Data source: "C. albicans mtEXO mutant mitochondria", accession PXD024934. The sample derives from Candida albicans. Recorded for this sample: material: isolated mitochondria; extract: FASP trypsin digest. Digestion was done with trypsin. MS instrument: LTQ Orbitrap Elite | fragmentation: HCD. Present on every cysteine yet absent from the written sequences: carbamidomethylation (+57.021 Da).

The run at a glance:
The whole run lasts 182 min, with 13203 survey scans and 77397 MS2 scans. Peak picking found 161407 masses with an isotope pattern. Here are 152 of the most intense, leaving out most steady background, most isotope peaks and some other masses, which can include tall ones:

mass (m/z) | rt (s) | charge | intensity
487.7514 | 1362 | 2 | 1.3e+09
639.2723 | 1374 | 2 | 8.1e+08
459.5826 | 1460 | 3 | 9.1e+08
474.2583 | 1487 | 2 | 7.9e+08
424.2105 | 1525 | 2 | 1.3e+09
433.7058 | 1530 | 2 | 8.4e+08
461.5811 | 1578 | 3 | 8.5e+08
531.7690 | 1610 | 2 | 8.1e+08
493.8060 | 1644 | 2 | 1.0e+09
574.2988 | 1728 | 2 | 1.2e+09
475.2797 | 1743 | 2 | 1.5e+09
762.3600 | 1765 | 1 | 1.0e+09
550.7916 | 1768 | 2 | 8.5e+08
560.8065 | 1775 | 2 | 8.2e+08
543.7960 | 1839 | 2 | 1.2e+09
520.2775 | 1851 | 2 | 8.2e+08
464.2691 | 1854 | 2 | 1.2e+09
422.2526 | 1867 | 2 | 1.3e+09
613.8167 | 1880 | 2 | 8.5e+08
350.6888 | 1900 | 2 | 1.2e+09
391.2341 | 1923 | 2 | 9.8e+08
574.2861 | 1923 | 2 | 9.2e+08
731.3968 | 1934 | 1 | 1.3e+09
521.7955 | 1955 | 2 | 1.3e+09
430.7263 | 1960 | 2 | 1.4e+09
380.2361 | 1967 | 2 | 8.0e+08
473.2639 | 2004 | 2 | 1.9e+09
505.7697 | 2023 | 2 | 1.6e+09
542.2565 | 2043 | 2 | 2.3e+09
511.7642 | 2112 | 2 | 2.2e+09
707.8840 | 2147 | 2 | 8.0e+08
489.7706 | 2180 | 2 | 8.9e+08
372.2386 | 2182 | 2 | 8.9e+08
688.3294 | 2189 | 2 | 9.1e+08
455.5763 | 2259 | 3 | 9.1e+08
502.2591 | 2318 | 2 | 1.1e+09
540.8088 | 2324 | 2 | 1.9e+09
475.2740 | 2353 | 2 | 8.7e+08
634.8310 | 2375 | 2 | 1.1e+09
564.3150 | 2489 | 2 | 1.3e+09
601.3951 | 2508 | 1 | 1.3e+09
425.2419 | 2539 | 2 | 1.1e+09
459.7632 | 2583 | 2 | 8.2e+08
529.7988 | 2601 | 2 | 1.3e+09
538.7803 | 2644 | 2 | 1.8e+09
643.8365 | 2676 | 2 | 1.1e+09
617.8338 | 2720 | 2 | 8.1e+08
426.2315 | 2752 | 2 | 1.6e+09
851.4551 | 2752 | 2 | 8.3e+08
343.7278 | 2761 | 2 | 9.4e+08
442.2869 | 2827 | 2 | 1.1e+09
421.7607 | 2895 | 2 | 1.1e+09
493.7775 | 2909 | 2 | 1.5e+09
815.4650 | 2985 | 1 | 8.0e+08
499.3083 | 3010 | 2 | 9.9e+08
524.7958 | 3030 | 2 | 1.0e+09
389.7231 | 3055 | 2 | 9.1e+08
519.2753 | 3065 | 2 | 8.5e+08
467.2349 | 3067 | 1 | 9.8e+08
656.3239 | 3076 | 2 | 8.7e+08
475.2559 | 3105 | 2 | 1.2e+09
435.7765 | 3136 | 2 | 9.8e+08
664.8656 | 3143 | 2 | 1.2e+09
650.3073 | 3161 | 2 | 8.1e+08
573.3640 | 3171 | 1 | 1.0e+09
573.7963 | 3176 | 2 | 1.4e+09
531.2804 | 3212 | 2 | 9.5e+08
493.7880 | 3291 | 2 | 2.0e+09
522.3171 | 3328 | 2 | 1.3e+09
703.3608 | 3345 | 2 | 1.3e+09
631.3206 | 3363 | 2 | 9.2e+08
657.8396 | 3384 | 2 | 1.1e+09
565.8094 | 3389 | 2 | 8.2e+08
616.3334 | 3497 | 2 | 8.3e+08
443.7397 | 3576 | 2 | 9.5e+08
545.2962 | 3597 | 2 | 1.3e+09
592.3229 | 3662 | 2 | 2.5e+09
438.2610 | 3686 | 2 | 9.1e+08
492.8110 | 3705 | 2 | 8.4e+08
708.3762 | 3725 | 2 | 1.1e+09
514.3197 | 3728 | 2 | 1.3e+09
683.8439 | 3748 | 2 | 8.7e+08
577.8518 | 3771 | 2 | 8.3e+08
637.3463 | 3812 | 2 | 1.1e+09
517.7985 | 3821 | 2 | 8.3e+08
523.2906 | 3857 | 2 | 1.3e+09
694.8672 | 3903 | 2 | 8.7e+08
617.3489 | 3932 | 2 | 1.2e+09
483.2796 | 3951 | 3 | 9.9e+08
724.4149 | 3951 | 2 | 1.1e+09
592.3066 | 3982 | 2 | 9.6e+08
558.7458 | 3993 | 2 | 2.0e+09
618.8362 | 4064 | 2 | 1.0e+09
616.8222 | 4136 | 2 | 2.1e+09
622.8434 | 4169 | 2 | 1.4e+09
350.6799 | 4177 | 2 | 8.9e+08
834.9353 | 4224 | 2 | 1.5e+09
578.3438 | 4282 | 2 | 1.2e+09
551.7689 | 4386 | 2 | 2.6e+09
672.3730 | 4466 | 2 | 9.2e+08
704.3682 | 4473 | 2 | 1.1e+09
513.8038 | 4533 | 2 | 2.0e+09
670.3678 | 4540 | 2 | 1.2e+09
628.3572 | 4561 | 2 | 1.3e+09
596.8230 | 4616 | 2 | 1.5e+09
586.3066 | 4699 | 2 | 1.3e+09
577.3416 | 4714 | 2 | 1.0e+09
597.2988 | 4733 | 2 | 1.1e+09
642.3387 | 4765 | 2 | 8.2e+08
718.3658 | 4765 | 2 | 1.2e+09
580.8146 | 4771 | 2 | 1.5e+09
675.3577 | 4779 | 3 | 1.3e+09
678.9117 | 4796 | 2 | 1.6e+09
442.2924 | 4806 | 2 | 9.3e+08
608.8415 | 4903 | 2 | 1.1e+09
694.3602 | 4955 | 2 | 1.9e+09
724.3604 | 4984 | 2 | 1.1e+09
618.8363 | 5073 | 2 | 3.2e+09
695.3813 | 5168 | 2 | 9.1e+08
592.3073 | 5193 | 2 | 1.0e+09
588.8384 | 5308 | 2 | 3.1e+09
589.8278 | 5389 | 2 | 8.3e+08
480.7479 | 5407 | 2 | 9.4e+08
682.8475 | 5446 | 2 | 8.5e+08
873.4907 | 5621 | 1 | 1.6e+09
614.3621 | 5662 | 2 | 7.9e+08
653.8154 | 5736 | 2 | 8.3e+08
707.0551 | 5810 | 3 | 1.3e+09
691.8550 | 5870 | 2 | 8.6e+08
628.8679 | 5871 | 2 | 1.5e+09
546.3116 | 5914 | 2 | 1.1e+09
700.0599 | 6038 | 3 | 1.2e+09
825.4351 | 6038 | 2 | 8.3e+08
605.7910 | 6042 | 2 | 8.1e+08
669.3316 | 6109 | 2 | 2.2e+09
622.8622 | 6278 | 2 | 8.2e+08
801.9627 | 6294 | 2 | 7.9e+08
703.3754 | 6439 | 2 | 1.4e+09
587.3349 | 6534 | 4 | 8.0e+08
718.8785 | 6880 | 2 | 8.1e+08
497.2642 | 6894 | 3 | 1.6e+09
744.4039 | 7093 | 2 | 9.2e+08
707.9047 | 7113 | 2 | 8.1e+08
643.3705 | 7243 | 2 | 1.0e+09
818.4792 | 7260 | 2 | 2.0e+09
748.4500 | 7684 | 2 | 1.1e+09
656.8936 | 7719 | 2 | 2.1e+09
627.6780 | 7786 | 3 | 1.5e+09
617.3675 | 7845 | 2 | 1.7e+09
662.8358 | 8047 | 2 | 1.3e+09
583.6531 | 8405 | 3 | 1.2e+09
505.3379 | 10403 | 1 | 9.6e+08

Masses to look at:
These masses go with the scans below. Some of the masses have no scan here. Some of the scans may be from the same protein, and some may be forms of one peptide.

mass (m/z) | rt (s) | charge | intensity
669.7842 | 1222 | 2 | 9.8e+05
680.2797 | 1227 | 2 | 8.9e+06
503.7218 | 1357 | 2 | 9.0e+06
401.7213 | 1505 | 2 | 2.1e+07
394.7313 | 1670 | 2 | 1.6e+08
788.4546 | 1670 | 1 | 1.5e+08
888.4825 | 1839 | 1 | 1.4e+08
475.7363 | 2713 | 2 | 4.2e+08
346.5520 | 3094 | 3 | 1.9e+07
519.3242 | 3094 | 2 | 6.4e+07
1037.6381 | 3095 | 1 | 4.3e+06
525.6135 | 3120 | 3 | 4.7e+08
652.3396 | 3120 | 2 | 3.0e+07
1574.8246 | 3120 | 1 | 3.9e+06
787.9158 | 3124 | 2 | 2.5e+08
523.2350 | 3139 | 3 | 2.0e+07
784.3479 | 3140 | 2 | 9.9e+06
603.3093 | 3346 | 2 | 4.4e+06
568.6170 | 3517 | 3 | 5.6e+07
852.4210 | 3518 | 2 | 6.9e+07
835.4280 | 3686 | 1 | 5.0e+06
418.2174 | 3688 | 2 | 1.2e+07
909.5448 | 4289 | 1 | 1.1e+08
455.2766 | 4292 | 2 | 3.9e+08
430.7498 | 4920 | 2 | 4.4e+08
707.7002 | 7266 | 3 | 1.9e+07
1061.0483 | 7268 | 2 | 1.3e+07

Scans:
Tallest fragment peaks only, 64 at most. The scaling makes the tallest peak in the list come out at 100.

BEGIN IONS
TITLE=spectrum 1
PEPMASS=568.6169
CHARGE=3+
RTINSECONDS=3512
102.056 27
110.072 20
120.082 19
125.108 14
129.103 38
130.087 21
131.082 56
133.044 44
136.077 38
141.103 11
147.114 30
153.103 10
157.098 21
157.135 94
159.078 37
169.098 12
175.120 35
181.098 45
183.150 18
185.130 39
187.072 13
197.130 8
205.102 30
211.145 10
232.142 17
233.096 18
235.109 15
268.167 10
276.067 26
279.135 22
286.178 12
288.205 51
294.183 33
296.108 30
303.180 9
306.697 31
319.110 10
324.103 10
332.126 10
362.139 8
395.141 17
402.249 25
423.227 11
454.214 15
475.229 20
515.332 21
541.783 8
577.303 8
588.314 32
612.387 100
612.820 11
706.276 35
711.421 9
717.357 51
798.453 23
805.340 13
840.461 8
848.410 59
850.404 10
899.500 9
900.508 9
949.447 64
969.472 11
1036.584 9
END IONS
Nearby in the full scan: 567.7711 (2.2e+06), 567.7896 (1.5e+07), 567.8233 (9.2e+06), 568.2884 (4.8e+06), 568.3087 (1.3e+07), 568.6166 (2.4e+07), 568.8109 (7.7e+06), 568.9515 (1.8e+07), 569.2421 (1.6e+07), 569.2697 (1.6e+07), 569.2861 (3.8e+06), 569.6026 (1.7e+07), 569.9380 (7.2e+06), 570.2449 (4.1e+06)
Peak identities: {"y5": 612.387, "y1": 175.120, "b6": 706.276, "y5^2": 306.697, "imm(E)": 102.056, "y3": 402.249, "y7": 798.453, "y4": 515.332, "b7": 805.340, "y2": 303.180, "y8 M+1": 900.508, "y8": 899.500}
Peptide candidates:
#1 KDMTDDVTGEPLVQR: 99%
Source protein: Adenylate kinase (ADK1, Q5A4Q1)
Probable second peptide in the scan: AITMEINEGR, 2+, precursor 567.29. Ions: b2 185.130, y2 232.142, b3 286.178, y4 475.229, y5 588.314, y6 717.357, y8 949.447

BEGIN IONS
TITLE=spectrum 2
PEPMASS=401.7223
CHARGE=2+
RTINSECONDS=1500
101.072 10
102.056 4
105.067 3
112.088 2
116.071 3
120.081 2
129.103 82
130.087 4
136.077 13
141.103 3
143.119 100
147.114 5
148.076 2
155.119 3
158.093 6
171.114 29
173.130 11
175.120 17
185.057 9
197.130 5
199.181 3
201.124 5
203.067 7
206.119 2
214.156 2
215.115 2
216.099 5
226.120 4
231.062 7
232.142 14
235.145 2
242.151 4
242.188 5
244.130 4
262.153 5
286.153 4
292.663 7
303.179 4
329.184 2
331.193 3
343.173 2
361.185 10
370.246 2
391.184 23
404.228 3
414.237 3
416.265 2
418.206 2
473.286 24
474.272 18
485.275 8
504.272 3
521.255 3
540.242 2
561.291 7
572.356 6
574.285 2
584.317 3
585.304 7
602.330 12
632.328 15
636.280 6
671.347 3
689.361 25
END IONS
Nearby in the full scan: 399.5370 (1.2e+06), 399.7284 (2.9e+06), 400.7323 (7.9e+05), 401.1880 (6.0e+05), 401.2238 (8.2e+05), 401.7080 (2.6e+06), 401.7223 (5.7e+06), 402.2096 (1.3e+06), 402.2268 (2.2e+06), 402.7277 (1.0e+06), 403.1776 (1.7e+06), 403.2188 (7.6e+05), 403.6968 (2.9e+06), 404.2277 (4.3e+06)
Peak identities: {"a2": 143.119, "b2": 171.114, "y3": 391.184, "y6": 632.328, "y5": 561.291, "b3": 242.151, "imm(E)": 102.056, "int GIKD": 414.237, "y4": 504.272, "a3": 214.156, "int AGIK": 370.246}
Peptide candidates:
#1 AVAGIKDE: 70%
Source protein: Cytochrome c oxidase subunit VII (COX7, A0A1D8PJG0), if the peptide is right

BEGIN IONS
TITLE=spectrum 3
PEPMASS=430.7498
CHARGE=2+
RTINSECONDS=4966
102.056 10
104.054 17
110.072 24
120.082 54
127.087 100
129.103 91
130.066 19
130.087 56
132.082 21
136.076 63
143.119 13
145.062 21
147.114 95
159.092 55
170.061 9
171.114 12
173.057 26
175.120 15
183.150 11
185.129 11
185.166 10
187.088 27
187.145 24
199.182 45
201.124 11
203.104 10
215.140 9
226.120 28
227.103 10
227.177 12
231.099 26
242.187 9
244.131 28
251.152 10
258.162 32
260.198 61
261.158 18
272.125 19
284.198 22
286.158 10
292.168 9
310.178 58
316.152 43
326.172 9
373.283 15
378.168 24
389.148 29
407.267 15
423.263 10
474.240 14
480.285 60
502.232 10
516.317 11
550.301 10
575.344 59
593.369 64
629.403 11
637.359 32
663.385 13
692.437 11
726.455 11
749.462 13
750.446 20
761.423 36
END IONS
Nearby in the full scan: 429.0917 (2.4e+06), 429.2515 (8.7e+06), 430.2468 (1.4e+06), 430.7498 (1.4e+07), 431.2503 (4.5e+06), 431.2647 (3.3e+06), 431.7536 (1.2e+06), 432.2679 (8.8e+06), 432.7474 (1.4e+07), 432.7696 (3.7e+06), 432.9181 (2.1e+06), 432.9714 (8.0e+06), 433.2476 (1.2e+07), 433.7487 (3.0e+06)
Peak identities: {"y1": 147.114, "y1-H2O": 129.103, "y2": 260.198, "y5": 575.344, "y1-NH3": 130.087, "imm(W)": 159.092, "int SDI": 316.152, "y6": 761.423, "a2": 258.162, "int WSD": 389.148, "y3": 373.283, "int WSDI": 502.232, "b2": 286.158, "y2-H2O": 242.187}
Peptide candidates:
#1 VWSDILK: 98%
Source protein: Adenylate kinase (ADK1, Q5A4Q1)

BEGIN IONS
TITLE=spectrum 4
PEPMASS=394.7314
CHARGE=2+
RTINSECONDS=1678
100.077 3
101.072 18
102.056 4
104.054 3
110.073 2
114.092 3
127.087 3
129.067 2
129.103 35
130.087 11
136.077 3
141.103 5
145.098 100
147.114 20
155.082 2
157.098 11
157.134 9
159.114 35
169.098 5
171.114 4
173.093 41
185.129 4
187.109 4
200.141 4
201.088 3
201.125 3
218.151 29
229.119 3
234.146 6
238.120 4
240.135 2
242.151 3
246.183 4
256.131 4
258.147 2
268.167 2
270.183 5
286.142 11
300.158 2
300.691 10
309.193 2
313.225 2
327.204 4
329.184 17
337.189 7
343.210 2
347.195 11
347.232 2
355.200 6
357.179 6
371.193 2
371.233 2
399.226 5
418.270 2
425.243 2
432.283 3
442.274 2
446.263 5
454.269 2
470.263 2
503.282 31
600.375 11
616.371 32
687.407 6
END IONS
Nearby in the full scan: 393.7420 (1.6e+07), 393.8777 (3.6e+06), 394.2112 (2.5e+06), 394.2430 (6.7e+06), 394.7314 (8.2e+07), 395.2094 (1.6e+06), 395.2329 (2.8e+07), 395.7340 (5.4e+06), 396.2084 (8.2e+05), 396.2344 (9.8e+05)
Peak identities: {"a2": 145.098, "b2": 173.093, "y1-H2O": 129.103, "y6": 616.371, "y5": 503.282, "y2": 218.151, "y1": 147.114, "y3-H2O": 329.184, "y1-NH3": 130.087, "int GV": 157.098, "int GVE": 286.142, "y3": 347.195, "int AL-CO": 157.134, "y7": 687.407, "int GVEA": 357.179, "int LGV": 270.183, "y4": 446.263, "int LGVE": 399.226, "imm(E)": 102.056, "y2-H2O": 200.141, "int AL": 185.129, "int LG": 171.114, "int VE": 229.119, "int ALG": 242.151, "y2-NH3": 201.125, "int EA": 201.088, "b2-H2O": 155.082, "b5": 442.274, "b3-H2O": 268.167, "int VEA": 300.158}
Peptide candidates:
#1 TALGVEAK: 99%
Source protein: Adenylate kinase (ADK1, Q5A4Q1)

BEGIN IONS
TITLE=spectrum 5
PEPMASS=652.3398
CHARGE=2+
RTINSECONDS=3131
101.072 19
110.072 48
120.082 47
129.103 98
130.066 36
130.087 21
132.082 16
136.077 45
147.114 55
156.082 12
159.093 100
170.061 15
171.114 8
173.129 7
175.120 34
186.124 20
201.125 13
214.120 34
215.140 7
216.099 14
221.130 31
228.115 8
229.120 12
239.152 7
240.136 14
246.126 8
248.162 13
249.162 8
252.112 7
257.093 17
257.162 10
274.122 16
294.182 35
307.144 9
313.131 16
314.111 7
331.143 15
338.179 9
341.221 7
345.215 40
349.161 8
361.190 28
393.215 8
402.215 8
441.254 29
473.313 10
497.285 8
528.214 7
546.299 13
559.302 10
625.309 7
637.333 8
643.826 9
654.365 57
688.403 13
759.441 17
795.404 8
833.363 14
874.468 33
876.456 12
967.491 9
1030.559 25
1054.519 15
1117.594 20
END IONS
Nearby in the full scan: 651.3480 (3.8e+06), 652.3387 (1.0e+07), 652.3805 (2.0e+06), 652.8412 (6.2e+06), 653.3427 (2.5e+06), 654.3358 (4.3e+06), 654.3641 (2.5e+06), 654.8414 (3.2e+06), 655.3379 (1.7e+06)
Peak identities: {"imm(W)": 159.093, "y1-H2O": 129.103, "y1": 147.114, "y3": 345.215, "y8": 874.468, "y10": 1030.559, "y1-NH3": 130.087, "y11": 1117.594, "imm(Q)": 101.072, "y7": 759.441, "b3-H2O": 313.131, "b2": 274.122, "b3": 331.143, "y2": 248.162, "y6": 688.403, "y4": 473.313, "y11^2": 559.302, "precursor-NH3^2": 643.826, "a2": 246.126}
Peptide candidates:
#1 WSGVDASQKPTK: 99%
Source protein: Adenylate kinase (ADK1, Q5A4Q1)

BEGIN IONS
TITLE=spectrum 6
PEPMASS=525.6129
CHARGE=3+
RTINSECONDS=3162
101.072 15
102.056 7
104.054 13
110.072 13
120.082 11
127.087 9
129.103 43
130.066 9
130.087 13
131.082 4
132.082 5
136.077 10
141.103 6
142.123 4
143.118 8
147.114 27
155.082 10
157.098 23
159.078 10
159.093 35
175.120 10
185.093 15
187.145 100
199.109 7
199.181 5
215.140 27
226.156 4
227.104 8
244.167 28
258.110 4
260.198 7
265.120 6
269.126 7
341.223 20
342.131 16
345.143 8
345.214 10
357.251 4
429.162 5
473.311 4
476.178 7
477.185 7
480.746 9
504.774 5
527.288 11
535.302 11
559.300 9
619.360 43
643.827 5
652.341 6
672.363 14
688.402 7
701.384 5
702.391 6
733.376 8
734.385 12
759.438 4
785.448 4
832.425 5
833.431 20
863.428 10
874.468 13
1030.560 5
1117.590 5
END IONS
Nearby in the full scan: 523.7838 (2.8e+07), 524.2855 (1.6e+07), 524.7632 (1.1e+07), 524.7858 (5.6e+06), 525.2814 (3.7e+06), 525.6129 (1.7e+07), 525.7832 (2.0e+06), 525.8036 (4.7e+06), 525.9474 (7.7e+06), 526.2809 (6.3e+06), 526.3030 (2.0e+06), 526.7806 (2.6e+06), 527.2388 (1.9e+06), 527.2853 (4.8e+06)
Against scan 5, this peptide measures about 271.15 Da heavier. The two peak together, so the shorter may have broken off the longer in the ion source. Shared peaks include scan 5's y3, y4, y6, y7, y8, y10, y11 and y11^2.
Peak identities: {"y1-H2O": 129.103, "imm(W)": 159.093, "a3": 244.167, "y1": 147.114, "imm(Q)": 101.072, "y1-NH3": 130.087, "y8": 874.468, "b2": 159.078, "y3": 345.214, "y11^2": 559.300, "y6": 688.402, "y12^2": 652.341, "y10": 1030.560, "y12-NH3^2": 643.827, "y11": 1117.590, "a2": 131.082, "y7": 759.438, "y4": 473.311}
Peptide candidates:
#1 TGIWSGVDASQKPTK: 95%
Source protein: Adenylate kinase (ADK1, Q5A4Q1)

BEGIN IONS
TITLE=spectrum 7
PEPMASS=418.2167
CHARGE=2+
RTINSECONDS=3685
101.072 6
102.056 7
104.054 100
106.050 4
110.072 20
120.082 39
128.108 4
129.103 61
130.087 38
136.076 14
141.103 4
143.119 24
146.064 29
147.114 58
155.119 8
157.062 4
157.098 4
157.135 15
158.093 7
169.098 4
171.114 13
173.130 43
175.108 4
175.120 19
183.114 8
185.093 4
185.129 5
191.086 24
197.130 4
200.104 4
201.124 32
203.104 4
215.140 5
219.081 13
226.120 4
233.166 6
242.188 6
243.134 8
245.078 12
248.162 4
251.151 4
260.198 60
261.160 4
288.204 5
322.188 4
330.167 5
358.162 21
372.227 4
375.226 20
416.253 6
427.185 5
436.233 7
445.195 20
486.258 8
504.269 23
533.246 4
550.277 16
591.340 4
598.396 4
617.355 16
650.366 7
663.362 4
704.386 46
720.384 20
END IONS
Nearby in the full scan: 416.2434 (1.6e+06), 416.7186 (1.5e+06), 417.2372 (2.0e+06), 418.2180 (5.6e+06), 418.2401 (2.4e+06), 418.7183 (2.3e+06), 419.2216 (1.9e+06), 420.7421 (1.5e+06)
Peak identities: {"imm(M)": 104.054, "y1-H2O": 129.103, "y2": 260.198, "y1": 147.114, "y6": 704.386, "int SI-CO": 173.130, "y1-NH3": 130.087, "int SI": 201.124, "a2": 191.086, "y4": 504.269, "int IED": 358.162, "y3": 375.226, "int SIED": 445.195, "y5": 617.355, "b2": 219.081, "int ED": 245.078, "y4-H2O": 486.258, "int SI-H2O": 183.114, "int IE": 243.134, "imm(E)": 102.056, "y2-H2O": 242.188, "int SIE": 330.167, "int IE-CO": 215.140}
Peptide candidates:
#1 MSIEDLK: 99%
Source protein: Adenylate kinase (ADK1, Q5A4Q1)
Probable second peptide in the scan: IGINGFGR, 2+, precursor 417.24. Ions: b2 171.114, y1 175.120, y4 436.233, y5 550.277, y6 663.362, y7 720.384

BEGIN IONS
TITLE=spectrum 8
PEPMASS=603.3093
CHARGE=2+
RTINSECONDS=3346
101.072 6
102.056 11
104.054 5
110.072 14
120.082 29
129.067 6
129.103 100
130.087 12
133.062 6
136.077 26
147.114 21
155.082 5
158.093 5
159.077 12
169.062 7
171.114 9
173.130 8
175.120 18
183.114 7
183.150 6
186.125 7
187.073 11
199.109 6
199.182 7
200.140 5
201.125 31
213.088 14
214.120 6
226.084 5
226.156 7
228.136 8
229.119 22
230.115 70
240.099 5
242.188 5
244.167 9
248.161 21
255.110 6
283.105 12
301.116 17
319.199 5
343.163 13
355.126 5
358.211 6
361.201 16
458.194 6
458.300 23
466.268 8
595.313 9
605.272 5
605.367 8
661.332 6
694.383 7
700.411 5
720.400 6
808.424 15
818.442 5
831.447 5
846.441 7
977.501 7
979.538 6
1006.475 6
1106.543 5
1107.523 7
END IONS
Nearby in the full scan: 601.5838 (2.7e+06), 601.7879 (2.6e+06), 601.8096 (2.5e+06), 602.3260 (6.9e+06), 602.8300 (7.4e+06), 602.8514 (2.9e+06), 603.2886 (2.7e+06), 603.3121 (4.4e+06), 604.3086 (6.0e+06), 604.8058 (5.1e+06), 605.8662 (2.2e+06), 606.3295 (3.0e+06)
Peak identities: {"y1-H2O": 129.103, "a2": 201.125, "imm(F)": 120.082, "y4": 458.300, "b2": 229.119, "y2": 248.161, "y1": 147.114, "y1-NH3": 130.087, "imm(E)": 102.056, "y5": 605.367, "y8": 977.501, "imm(Q)": 101.072, "y6": 720.400, "y9": 1106.543}
Peptide candidates:
#1 VEEQDFPITK: 99%
Source protein: MMS19 nucleotide excision repair protein (MET18, A0A1D8PJ95)

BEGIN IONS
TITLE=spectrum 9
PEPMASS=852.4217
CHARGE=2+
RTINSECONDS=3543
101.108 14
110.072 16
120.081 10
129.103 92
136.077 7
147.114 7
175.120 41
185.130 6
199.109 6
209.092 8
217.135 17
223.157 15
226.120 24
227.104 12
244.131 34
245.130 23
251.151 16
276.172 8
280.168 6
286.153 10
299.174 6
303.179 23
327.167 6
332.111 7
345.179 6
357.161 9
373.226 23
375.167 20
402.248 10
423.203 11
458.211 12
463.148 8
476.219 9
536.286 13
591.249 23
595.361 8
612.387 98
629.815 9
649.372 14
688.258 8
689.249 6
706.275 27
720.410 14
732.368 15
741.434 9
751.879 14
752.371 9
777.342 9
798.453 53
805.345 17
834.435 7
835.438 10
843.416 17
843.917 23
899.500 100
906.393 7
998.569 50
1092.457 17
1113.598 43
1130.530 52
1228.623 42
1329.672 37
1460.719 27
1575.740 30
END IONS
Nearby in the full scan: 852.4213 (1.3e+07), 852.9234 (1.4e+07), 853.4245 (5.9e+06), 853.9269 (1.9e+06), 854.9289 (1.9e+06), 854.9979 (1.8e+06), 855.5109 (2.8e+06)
The same neutral mass as scan 1, in a different charge state. Recurring here: that scan's b6, b7, y1, y2, y3, y5, y7 and y8.
Peak identities: {"y8": 899.500, "y5": 612.387, "y7": 798.453, "y9": 998.569, "y10": 1113.598, "y11": 1228.623, "y1": 175.120, "y12": 1329.672, "b2": 244.131, "y14": 1575.740, "b6": 706.275, "y13": 1460.719, "b2-H2O": 226.120, "precursor-H2O^2 M+1": 843.917, "y2": 303.179, "b5": 591.249, "b7": 805.345, "precursor-H2O^2": 843.416, "b10": 1092.457, "a1": 101.108, "b2-NH3": 227.104, "b4-H2O": 458.211, "y3": 402.248, "y2-NH3": 286.153, "y6": 741.434, "b3-H2O": 357.161, "b4": 476.219, "b6-H2O": 688.258, "y5-NH3": 595.361, "b8": 906.393, "int TDD": 332.111, "b6-NH3": 689.249}
Peptide candidates:
#1 KDMTDDVTGEPLVQR: 99%
Source protein: Adenylate kinase (ADK1, Q5A4Q1)

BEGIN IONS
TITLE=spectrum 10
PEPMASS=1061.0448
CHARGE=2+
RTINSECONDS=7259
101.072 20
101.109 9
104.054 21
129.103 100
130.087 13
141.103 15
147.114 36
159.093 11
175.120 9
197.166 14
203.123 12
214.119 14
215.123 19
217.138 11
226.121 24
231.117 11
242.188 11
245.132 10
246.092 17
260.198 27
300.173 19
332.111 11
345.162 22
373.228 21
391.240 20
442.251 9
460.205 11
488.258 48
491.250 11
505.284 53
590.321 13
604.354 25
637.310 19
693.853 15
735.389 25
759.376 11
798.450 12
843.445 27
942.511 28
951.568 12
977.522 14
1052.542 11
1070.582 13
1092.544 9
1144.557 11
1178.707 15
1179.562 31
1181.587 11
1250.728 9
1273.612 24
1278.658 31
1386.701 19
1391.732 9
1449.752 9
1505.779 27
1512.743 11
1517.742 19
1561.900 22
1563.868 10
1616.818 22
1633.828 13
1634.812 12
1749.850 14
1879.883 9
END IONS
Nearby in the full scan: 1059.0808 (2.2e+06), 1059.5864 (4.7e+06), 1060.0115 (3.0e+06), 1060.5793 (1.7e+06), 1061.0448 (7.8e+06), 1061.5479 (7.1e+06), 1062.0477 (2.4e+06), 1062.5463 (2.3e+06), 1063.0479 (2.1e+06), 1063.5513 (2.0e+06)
Peak identities: {"y1-H2O": 129.103, "y4": 505.284, "b4": 488.258, "y1": 147.114, "y11": 1278.658, "b9": 942.511, "y14": 1505.779, "y2": 260.198, "b8": 843.445, "y6": 735.389, "y5": 604.354, "b12": 1273.612, "int MVN": 345.162, "b15": 1616.818, "b3": 373.228, "imm(M)": 104.054, "y3": 391.240, "imm(Q)": 101.072, "b13": 1386.701, "b12^2": 637.310, "b14": 1517.742, "int NM": 246.092, "b13^2": 693.853, "int VN": 214.119, "y8": 977.522, "y1-NH3": 130.087, "y15": 1633.828, "int MV-CO": 203.123, "int IM-CO": 217.138, "precursor-NH3^2": 1052.542, "b14^2": 759.376, "b2": 242.188, "b11": 1144.557, "int SDE": 332.111, "int MV": 231.117, "int IM": 245.132, "y9": 1092.544, "y17": 1879.883, "y12": 1391.732, "a1": 101.109}
Peptide candidates:
#1 KIMDQGGLVSDEIMVNMIK: 99%
Source protein: Adenylate kinase (ADK1, Q5A4Q1)

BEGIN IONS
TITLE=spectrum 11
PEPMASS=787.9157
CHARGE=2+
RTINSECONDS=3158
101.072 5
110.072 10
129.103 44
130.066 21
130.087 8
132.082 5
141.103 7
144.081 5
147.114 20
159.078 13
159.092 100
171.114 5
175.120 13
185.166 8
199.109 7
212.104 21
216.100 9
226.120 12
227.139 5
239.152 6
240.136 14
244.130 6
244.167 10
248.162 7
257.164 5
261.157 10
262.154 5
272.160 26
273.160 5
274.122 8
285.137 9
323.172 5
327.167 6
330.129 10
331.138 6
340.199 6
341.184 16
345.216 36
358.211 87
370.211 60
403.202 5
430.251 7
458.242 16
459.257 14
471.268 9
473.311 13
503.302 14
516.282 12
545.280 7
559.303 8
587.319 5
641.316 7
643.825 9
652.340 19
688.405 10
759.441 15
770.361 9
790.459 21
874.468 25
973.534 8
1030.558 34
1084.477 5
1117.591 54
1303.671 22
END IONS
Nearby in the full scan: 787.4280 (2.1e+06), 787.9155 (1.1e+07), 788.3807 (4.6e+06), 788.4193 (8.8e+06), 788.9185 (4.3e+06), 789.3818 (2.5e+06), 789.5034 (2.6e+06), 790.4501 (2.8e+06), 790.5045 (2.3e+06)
Same neutral mass as scan 6, at another charge and at about the same time. Recurring here: that scan's y4, y6, y7, y8, y10, y11, y11^2 and y12^2.
Peak identities: {"imm(W)": 159.092, "y11": 1117.591, "y1-H2O": 129.103, "y3": 345.216, "y10": 1030.558, "b3": 272.160, "y8": 874.468, "y12": 1303.671, "y1": 147.114, "y12^2": 652.340, "b4": 458.242, "y7": 759.441, "b2": 159.078, "y4": 473.311, "int SGV-H2O": 226.120, "a3": 244.167, "y6": 688.405, "y12-NH3^2": 643.825, "int SQ": 216.100, "int WS": 274.122, "y9": 973.534, "y1-NH3": 130.087, "y11^2": 559.303, "a4": 430.251, "y2": 248.162, "b5": 545.280, "int PT": 199.109, "int SGV": 244.130, "int QK": 257.164, "int GI": 171.114, "imm(Q)": 101.072}
Peptide candidates:
#1 TGIWSGVDASQKPTK: 99%
Source protein: Adenylate kinase (ADK1, Q5A4Q1)

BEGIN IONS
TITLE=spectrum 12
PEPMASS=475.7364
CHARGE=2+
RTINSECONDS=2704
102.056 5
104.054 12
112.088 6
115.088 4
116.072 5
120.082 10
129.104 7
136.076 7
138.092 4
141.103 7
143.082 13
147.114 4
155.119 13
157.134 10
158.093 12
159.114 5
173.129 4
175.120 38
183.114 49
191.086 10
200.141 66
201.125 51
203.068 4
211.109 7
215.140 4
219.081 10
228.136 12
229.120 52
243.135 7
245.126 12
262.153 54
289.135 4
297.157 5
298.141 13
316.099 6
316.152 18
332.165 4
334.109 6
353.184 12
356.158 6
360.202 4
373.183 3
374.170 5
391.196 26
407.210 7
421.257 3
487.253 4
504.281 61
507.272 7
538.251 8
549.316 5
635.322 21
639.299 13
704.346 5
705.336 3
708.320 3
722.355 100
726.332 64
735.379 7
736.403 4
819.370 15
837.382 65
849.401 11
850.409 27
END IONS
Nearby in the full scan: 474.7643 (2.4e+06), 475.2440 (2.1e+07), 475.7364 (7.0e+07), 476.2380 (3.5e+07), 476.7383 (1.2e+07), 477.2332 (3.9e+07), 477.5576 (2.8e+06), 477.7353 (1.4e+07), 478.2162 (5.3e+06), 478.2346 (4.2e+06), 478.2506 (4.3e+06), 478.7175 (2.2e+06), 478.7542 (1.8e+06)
Peak identities: {"y6": 722.355, "y7": 837.382, "y4": 504.281, "y2": 262.153, "b2": 229.120, "a2": 201.125, "y1": 175.120, "y3": 391.196, "y5": 635.322, "b3": 316.152, "y7-H2O": 819.370, "b3-H2O": 298.141, "y2-NH3": 245.126, "imm(M)": 104.054, "y1-NH3": 158.093, "int SM": 219.081, "int SM-CO": 191.086, "int LE": 243.135, "b2-H2O": 211.109, "imm(R-NH3)": 112.088, "int DSM-H2O": 316.099, "int DSM": 334.109, "imm(E)": 102.056, "y3-NH3": 374.170, "y6-H2O": 704.346, "int SML": 332.165, "int DS": 203.068, "int LE-CO": 215.140, "y4-NH3": 487.253, "y3-H2O": 373.183}
Peptide candidates:
#1 LDSMLESR: 99%
Source protein: Adenylate kinase (ADK1, Q5A4Q1)

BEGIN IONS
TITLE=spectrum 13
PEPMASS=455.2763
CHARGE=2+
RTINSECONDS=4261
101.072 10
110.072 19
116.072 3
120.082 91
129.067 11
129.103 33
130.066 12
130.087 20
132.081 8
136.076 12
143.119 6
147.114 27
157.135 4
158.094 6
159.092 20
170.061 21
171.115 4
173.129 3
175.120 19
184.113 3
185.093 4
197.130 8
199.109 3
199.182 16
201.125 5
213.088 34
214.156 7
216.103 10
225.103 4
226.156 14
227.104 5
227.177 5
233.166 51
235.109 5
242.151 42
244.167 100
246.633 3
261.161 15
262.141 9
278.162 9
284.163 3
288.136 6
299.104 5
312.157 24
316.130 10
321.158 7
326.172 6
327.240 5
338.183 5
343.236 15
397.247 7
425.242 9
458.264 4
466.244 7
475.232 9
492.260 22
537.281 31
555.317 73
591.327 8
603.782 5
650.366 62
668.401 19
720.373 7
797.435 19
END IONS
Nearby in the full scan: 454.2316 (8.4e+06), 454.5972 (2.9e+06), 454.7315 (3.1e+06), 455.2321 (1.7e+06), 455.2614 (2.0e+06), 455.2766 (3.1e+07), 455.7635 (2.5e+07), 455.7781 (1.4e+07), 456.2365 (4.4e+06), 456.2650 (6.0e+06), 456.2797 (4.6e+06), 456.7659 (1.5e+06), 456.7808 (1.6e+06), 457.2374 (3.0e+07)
Peak identities: {"y2": 244.167, "y5": 555.317, "b3": 242.151, "y1-H2O": 129.103, "y1": 147.114, "int PDV": 312.157, "y1-NH3": 130.087, "y6": 668.401, "y3": 343.236, "y2-H2O": 226.156, "b2": 129.067, "a2": 101.072, "y5^2": 278.162, "int IPDV": 425.242, "a3": 214.156, "int IPD": 326.172, "y4": 458.264}
Peptide candidates:
#1 AGIIPDVPK: 99%
Source protein: Adenylate kinase (ADK1, Q5A4Q1)

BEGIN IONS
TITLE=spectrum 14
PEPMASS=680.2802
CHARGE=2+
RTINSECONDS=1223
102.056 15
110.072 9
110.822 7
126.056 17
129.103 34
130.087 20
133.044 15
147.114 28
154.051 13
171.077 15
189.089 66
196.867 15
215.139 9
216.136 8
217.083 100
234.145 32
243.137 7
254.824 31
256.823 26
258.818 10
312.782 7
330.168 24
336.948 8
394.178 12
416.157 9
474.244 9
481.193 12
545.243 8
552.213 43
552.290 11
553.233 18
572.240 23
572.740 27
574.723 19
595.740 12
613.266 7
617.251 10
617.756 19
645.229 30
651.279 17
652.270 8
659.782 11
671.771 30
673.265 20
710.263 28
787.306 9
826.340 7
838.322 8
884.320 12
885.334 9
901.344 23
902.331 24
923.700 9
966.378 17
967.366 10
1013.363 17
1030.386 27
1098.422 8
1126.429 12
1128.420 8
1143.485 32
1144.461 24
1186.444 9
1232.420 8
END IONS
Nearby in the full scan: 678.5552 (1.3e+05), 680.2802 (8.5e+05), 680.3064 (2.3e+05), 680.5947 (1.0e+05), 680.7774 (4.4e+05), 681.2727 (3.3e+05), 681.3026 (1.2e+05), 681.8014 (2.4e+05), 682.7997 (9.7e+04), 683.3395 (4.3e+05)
Peak identities: {"b2": 217.083, "a2": 189.089, "y1-H2O": 129.103, "y2": 234.145, "y9": 1143.485, "precursor-NH3^2": 671.771, "y1": 147.114, "y9^2 M+1": 572.740, "y8": 1030.386, "b3": 330.168, "y7": 901.344, "y9^2": 572.240, "y1-NH3": 130.087, "y5": 673.265, "y8-NH3": 1013.363, "b8": 966.378, "imm(E)": 102.056, "imm(C(cam))": 133.044, "y3": 394.178, "b9": 1126.429, "y7-NH3": 884.320, "y6": 787.306, "int EL-CO": 215.139, "a9": 1098.422, "y2-H2O": 216.136, "int EL": 243.137}
Peptide candidates:
#1 SELENNQECSK, carrying a sodium ion in place of a proton (+21.982 Da) at an undetermined site: 90%
Source protein: Adenylate kinase (ADK1, Q5A4Q1)

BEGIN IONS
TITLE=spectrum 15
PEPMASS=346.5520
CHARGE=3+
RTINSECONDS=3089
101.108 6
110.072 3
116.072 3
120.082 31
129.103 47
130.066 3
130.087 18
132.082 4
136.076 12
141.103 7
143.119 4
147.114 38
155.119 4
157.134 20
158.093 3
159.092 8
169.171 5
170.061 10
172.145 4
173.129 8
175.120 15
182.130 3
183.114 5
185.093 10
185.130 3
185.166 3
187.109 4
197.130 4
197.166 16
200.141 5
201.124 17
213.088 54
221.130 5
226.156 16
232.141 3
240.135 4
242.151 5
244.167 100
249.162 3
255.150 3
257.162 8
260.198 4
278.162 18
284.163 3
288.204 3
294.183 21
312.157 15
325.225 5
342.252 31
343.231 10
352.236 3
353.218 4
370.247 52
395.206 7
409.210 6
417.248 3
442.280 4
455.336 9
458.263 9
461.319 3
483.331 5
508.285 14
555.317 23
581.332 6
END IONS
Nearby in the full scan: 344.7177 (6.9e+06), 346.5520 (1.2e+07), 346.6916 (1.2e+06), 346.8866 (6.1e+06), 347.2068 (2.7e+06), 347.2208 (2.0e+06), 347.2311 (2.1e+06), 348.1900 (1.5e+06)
Against scan 13, this peptide measures about 128.10 Da heavier. Shared peaks include that scan's y1, y2, y4, y5 and y5^2. Moved by the same mass: that scan's b2 to 257.162 (b3 here), b3 to 370.247 (b4 here).
Peak identities: {"y2": 244.167, "int PD": 213.088, "b4": 370.247, "y1-H2O": 129.103, "y1": 147.114, "a4": 342.252, "y5": 555.317, "y5^2": 278.162, "y1-NH3": 130.087, "y2-H2O": 226.156, "int PDV": 312.157, "int PD-CO": 185.093, "a5": 455.336, "y4": 458.263, "b3": 257.162, "a1": 101.108, "int PDVP": 409.210, "b2": 200.141, "int AGI": 242.151, "b2-NH3": 183.114, "y3-H2O": 325.225, "b5": 483.331, "b3-NH3": 240.135, "int VP": 197.130, "a2": 172.145, "b4-NH3": 353.218, "b2-H2O": 182.130, "b4-H2O": 352.236}
Peptide candidates:
#1 KAGIIPDVPK: 99%
Source protein: Adenylate kinase (ADK1, Q5A4Q1)

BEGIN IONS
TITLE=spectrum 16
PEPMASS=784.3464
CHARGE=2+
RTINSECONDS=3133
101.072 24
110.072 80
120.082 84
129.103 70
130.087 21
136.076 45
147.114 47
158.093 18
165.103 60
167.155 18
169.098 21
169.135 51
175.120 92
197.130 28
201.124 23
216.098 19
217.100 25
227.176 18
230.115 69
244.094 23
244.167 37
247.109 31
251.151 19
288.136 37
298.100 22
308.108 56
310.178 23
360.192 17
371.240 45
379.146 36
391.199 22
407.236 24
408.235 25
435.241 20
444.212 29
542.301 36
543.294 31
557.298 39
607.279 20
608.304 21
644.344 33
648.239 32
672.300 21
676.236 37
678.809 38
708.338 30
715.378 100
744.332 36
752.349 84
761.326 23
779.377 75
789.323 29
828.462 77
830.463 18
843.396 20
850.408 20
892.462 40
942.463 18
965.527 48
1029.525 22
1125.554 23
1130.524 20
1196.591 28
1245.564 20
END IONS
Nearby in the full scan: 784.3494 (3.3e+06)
Peak identities: {"y7-CH4SO": 715.378, "y1": 175.120, "precursor-CH4SO^2": 752.349, "imm(F)": 120.082, "imm(H)": 110.072, "y8-CH4SO": 828.462, "y7": 779.377, "int ATG": 230.115, "b2": 308.108, "y9-CH4SO": 965.527, "y3-CH4SO": 371.240, "y8": 892.462, "b5": 676.236, "b3": 379.146, "y6-CH4SO": 644.344, "a5": 648.239, "y5-CH4SO": 543.294, "y6": 708.338, "b6": 789.323, "y11-CH4SO": 1196.591, "a6": 761.326, "y10-CH4SO": 1125.554, "y9": 1029.525, "y3": 435.241, "y1-NH3": 158.093}
Peptide candidates:
#1 FCACHLATGDM(ox)LR: 99%
Source protein: Adenylate kinase (ADK1, Q5A4Q1)

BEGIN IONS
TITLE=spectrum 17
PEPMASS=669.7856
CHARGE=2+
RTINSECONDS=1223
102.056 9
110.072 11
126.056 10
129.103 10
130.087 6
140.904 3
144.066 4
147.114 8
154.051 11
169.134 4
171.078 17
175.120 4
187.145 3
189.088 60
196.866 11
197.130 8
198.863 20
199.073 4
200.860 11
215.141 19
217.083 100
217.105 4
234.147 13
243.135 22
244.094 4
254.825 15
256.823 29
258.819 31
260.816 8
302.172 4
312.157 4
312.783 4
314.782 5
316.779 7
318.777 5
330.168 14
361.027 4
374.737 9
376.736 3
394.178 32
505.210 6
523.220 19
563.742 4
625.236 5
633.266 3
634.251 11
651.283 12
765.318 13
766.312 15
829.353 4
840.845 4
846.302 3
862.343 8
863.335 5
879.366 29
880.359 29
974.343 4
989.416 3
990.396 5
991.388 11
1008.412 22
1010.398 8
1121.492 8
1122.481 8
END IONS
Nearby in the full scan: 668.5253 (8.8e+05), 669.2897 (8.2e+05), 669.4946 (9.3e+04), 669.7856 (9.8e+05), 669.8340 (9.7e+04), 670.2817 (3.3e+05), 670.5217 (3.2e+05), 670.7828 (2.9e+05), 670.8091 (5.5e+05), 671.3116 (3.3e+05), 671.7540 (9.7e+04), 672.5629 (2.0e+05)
Peak identities: {"b2": 217.083, "a2": 189.088, "y3": 394.178, "y7": 879.366, "int EL": 243.135, "y8": 1008.412, "int EL-CO": 215.141, "y4": 523.220, "b3": 330.168, "y6": 765.318, "y2": 234.147, "y5": 651.283, "y5-NH3": 634.251, "y8-NH3": 991.388, "y1-H2O": 129.103, "imm(E)": 102.056, "y7-NH3": 862.343, "y1": 147.114, "y9": 1121.492, "y4-H2O": 505.210, "y1-NH3": 130.087, "y8-H2O": 990.396, "b3-H2O": 312.157, "b2-H2O": 199.073, "int EN": 244.094, "a3": 302.172, "y5-H2O": 633.266}
Peptide candidates:
#1 SELENNQECSK isolated at M+1: 90%
Source protein: Adenylate kinase (ADK1, Q5A4Q1)

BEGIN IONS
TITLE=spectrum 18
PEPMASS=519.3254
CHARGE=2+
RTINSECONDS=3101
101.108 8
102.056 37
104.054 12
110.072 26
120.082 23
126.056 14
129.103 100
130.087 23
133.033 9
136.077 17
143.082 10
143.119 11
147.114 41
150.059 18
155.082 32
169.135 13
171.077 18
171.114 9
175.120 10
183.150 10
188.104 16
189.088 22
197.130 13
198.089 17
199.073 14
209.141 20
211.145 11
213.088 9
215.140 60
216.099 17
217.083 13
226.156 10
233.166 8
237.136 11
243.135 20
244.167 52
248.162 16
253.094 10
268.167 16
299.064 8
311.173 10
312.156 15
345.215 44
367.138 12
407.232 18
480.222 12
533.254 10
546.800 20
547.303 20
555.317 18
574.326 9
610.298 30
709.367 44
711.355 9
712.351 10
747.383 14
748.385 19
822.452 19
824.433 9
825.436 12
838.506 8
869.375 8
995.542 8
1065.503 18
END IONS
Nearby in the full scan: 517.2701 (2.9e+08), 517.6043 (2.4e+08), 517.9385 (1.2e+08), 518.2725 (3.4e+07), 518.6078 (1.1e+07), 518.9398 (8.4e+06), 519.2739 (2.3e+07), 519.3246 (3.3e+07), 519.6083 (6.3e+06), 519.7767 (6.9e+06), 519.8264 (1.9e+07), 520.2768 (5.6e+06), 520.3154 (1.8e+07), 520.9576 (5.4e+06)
Same neutral mass as scan 15, at another charge and at about the same time. Recurring here: scan 15's y1, y2 and y5.
Peak identities: {"y1-H2O": 129.103, "y2": 244.167, "y1": 147.114, "y1-NH3": 130.087, "y5": 555.317, "y2-H2O": 226.156, "a1": 101.108, "b5-H2O^2": 233.166, "y8": 838.506}
Peptide candidates:
#1 KAGIIPDVPK: 90%
Source protein: Adenylate kinase (ADK1, Q5A4Q1)

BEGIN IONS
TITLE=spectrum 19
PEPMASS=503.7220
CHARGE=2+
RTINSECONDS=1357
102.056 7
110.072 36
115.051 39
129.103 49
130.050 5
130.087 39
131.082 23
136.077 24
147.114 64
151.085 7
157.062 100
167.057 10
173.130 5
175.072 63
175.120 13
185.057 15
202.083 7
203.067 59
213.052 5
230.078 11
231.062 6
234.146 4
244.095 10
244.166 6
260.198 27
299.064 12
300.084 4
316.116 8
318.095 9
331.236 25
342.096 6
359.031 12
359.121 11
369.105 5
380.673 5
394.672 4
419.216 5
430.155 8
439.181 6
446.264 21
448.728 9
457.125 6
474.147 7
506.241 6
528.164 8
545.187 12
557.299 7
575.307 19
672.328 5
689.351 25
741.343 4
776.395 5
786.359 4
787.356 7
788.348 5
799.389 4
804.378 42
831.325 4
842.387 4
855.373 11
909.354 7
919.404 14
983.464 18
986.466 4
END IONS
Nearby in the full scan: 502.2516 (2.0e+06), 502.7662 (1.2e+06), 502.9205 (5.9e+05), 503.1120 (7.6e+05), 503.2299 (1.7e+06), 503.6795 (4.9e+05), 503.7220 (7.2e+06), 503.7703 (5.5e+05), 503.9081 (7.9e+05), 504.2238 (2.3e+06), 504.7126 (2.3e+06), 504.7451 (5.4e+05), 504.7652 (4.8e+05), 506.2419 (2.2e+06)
Peak identities: {"y1": 147.114, "a2": 175.072, "b2": 203.067, "y1-H2O": 129.103, "y7": 804.378, "y1-NH3": 130.087, "y2": 260.198, "y3": 331.236, "y6": 689.351, "y4": 446.264, "y5": 575.307, "b2-H2O": 185.057, "y8": 919.404, "int DN": 230.078, "int DNE": 359.121, "int NE": 244.095, "b3": 318.095, "int EDA": 316.116, "int DDNE": 474.147, "y7-NH3": 787.356, "y5-H2O": 557.299, "imm(E)": 102.056, "int DN-CO": 202.083, "int DD": 231.062, "y6-NH3": 672.328, "b3-H2O": 300.084}
Peptide candidates:
#1 SDDNEDALK: 99%
Source protein: Adenylate kinase (ADK1, Q5A4Q1)

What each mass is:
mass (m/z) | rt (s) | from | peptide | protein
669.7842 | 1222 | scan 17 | SELENNQECSK isolated at M+1 | ADK1
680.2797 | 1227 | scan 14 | SELENNQECSK and a sodium ion in place of a proton (+21.982 Da), position not fixed by the fragments | ADK1
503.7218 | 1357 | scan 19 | SDDNEDALK | ADK1
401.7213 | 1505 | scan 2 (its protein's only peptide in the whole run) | AVAGIKDE (uncertain) | COX7, if the peptide is right (rests on one peptide)
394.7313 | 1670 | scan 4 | TALGVEAK | ADK1
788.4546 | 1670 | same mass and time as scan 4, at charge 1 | TALGVEAK | ADK1
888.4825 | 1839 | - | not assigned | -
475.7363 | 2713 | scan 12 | LDSMLESR | ADK1
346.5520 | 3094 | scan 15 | KAGIIPDVPK | ADK1
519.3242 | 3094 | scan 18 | KAGIIPDVPK | ADK1
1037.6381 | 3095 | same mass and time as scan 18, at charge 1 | KAGIIPDVPK | ADK1
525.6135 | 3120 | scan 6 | TGIWSGVDASQKPTK | ADK1
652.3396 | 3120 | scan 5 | WSGVDASQKPTK | ADK1
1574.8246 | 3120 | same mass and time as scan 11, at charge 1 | TGIWSGVDASQKPTK | ADK1
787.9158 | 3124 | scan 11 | TGIWSGVDASQKPTK | ADK1
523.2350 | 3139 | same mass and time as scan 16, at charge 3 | FCACHLATGDM(ox)LR | ADK1
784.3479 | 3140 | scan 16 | FCACHLATGDM(ox)LR | ADK1
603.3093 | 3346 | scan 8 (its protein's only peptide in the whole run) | VEEQDFPITK | MET18 (rests on one peptide)
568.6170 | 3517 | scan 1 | KDMTDDVTGEPLVQR | ADK1
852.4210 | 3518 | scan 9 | KDMTDDVTGEPLVQR | ADK1
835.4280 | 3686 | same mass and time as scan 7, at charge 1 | MSIEDLK | ADK1
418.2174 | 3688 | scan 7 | MSIEDLK | ADK1
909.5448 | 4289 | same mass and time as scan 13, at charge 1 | AGIIPDVPK | ADK1
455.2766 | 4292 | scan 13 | AGIIPDVPK | ADK1
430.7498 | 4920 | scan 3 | VWSDILK | ADK1
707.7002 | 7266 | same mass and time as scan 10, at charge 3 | KIMDQGGLVSDEIMVNMIK | ADK1
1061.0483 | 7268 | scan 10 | KIMDQGGLVSDEIMVNMIK | ADK1

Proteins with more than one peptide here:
- Scans 1, 3, 4, 5, 6, 7, 9, 10, 11, 12, 13, 14, 15, 16, 17, 18 and 19: 13 peptides of Adenylate kinase (ADK1, Q5A4Q1). These scans cover residues 1-7, 23-32, 57-69, 76-113, 130-137, 180-203 and 223-244 of its 249 residues.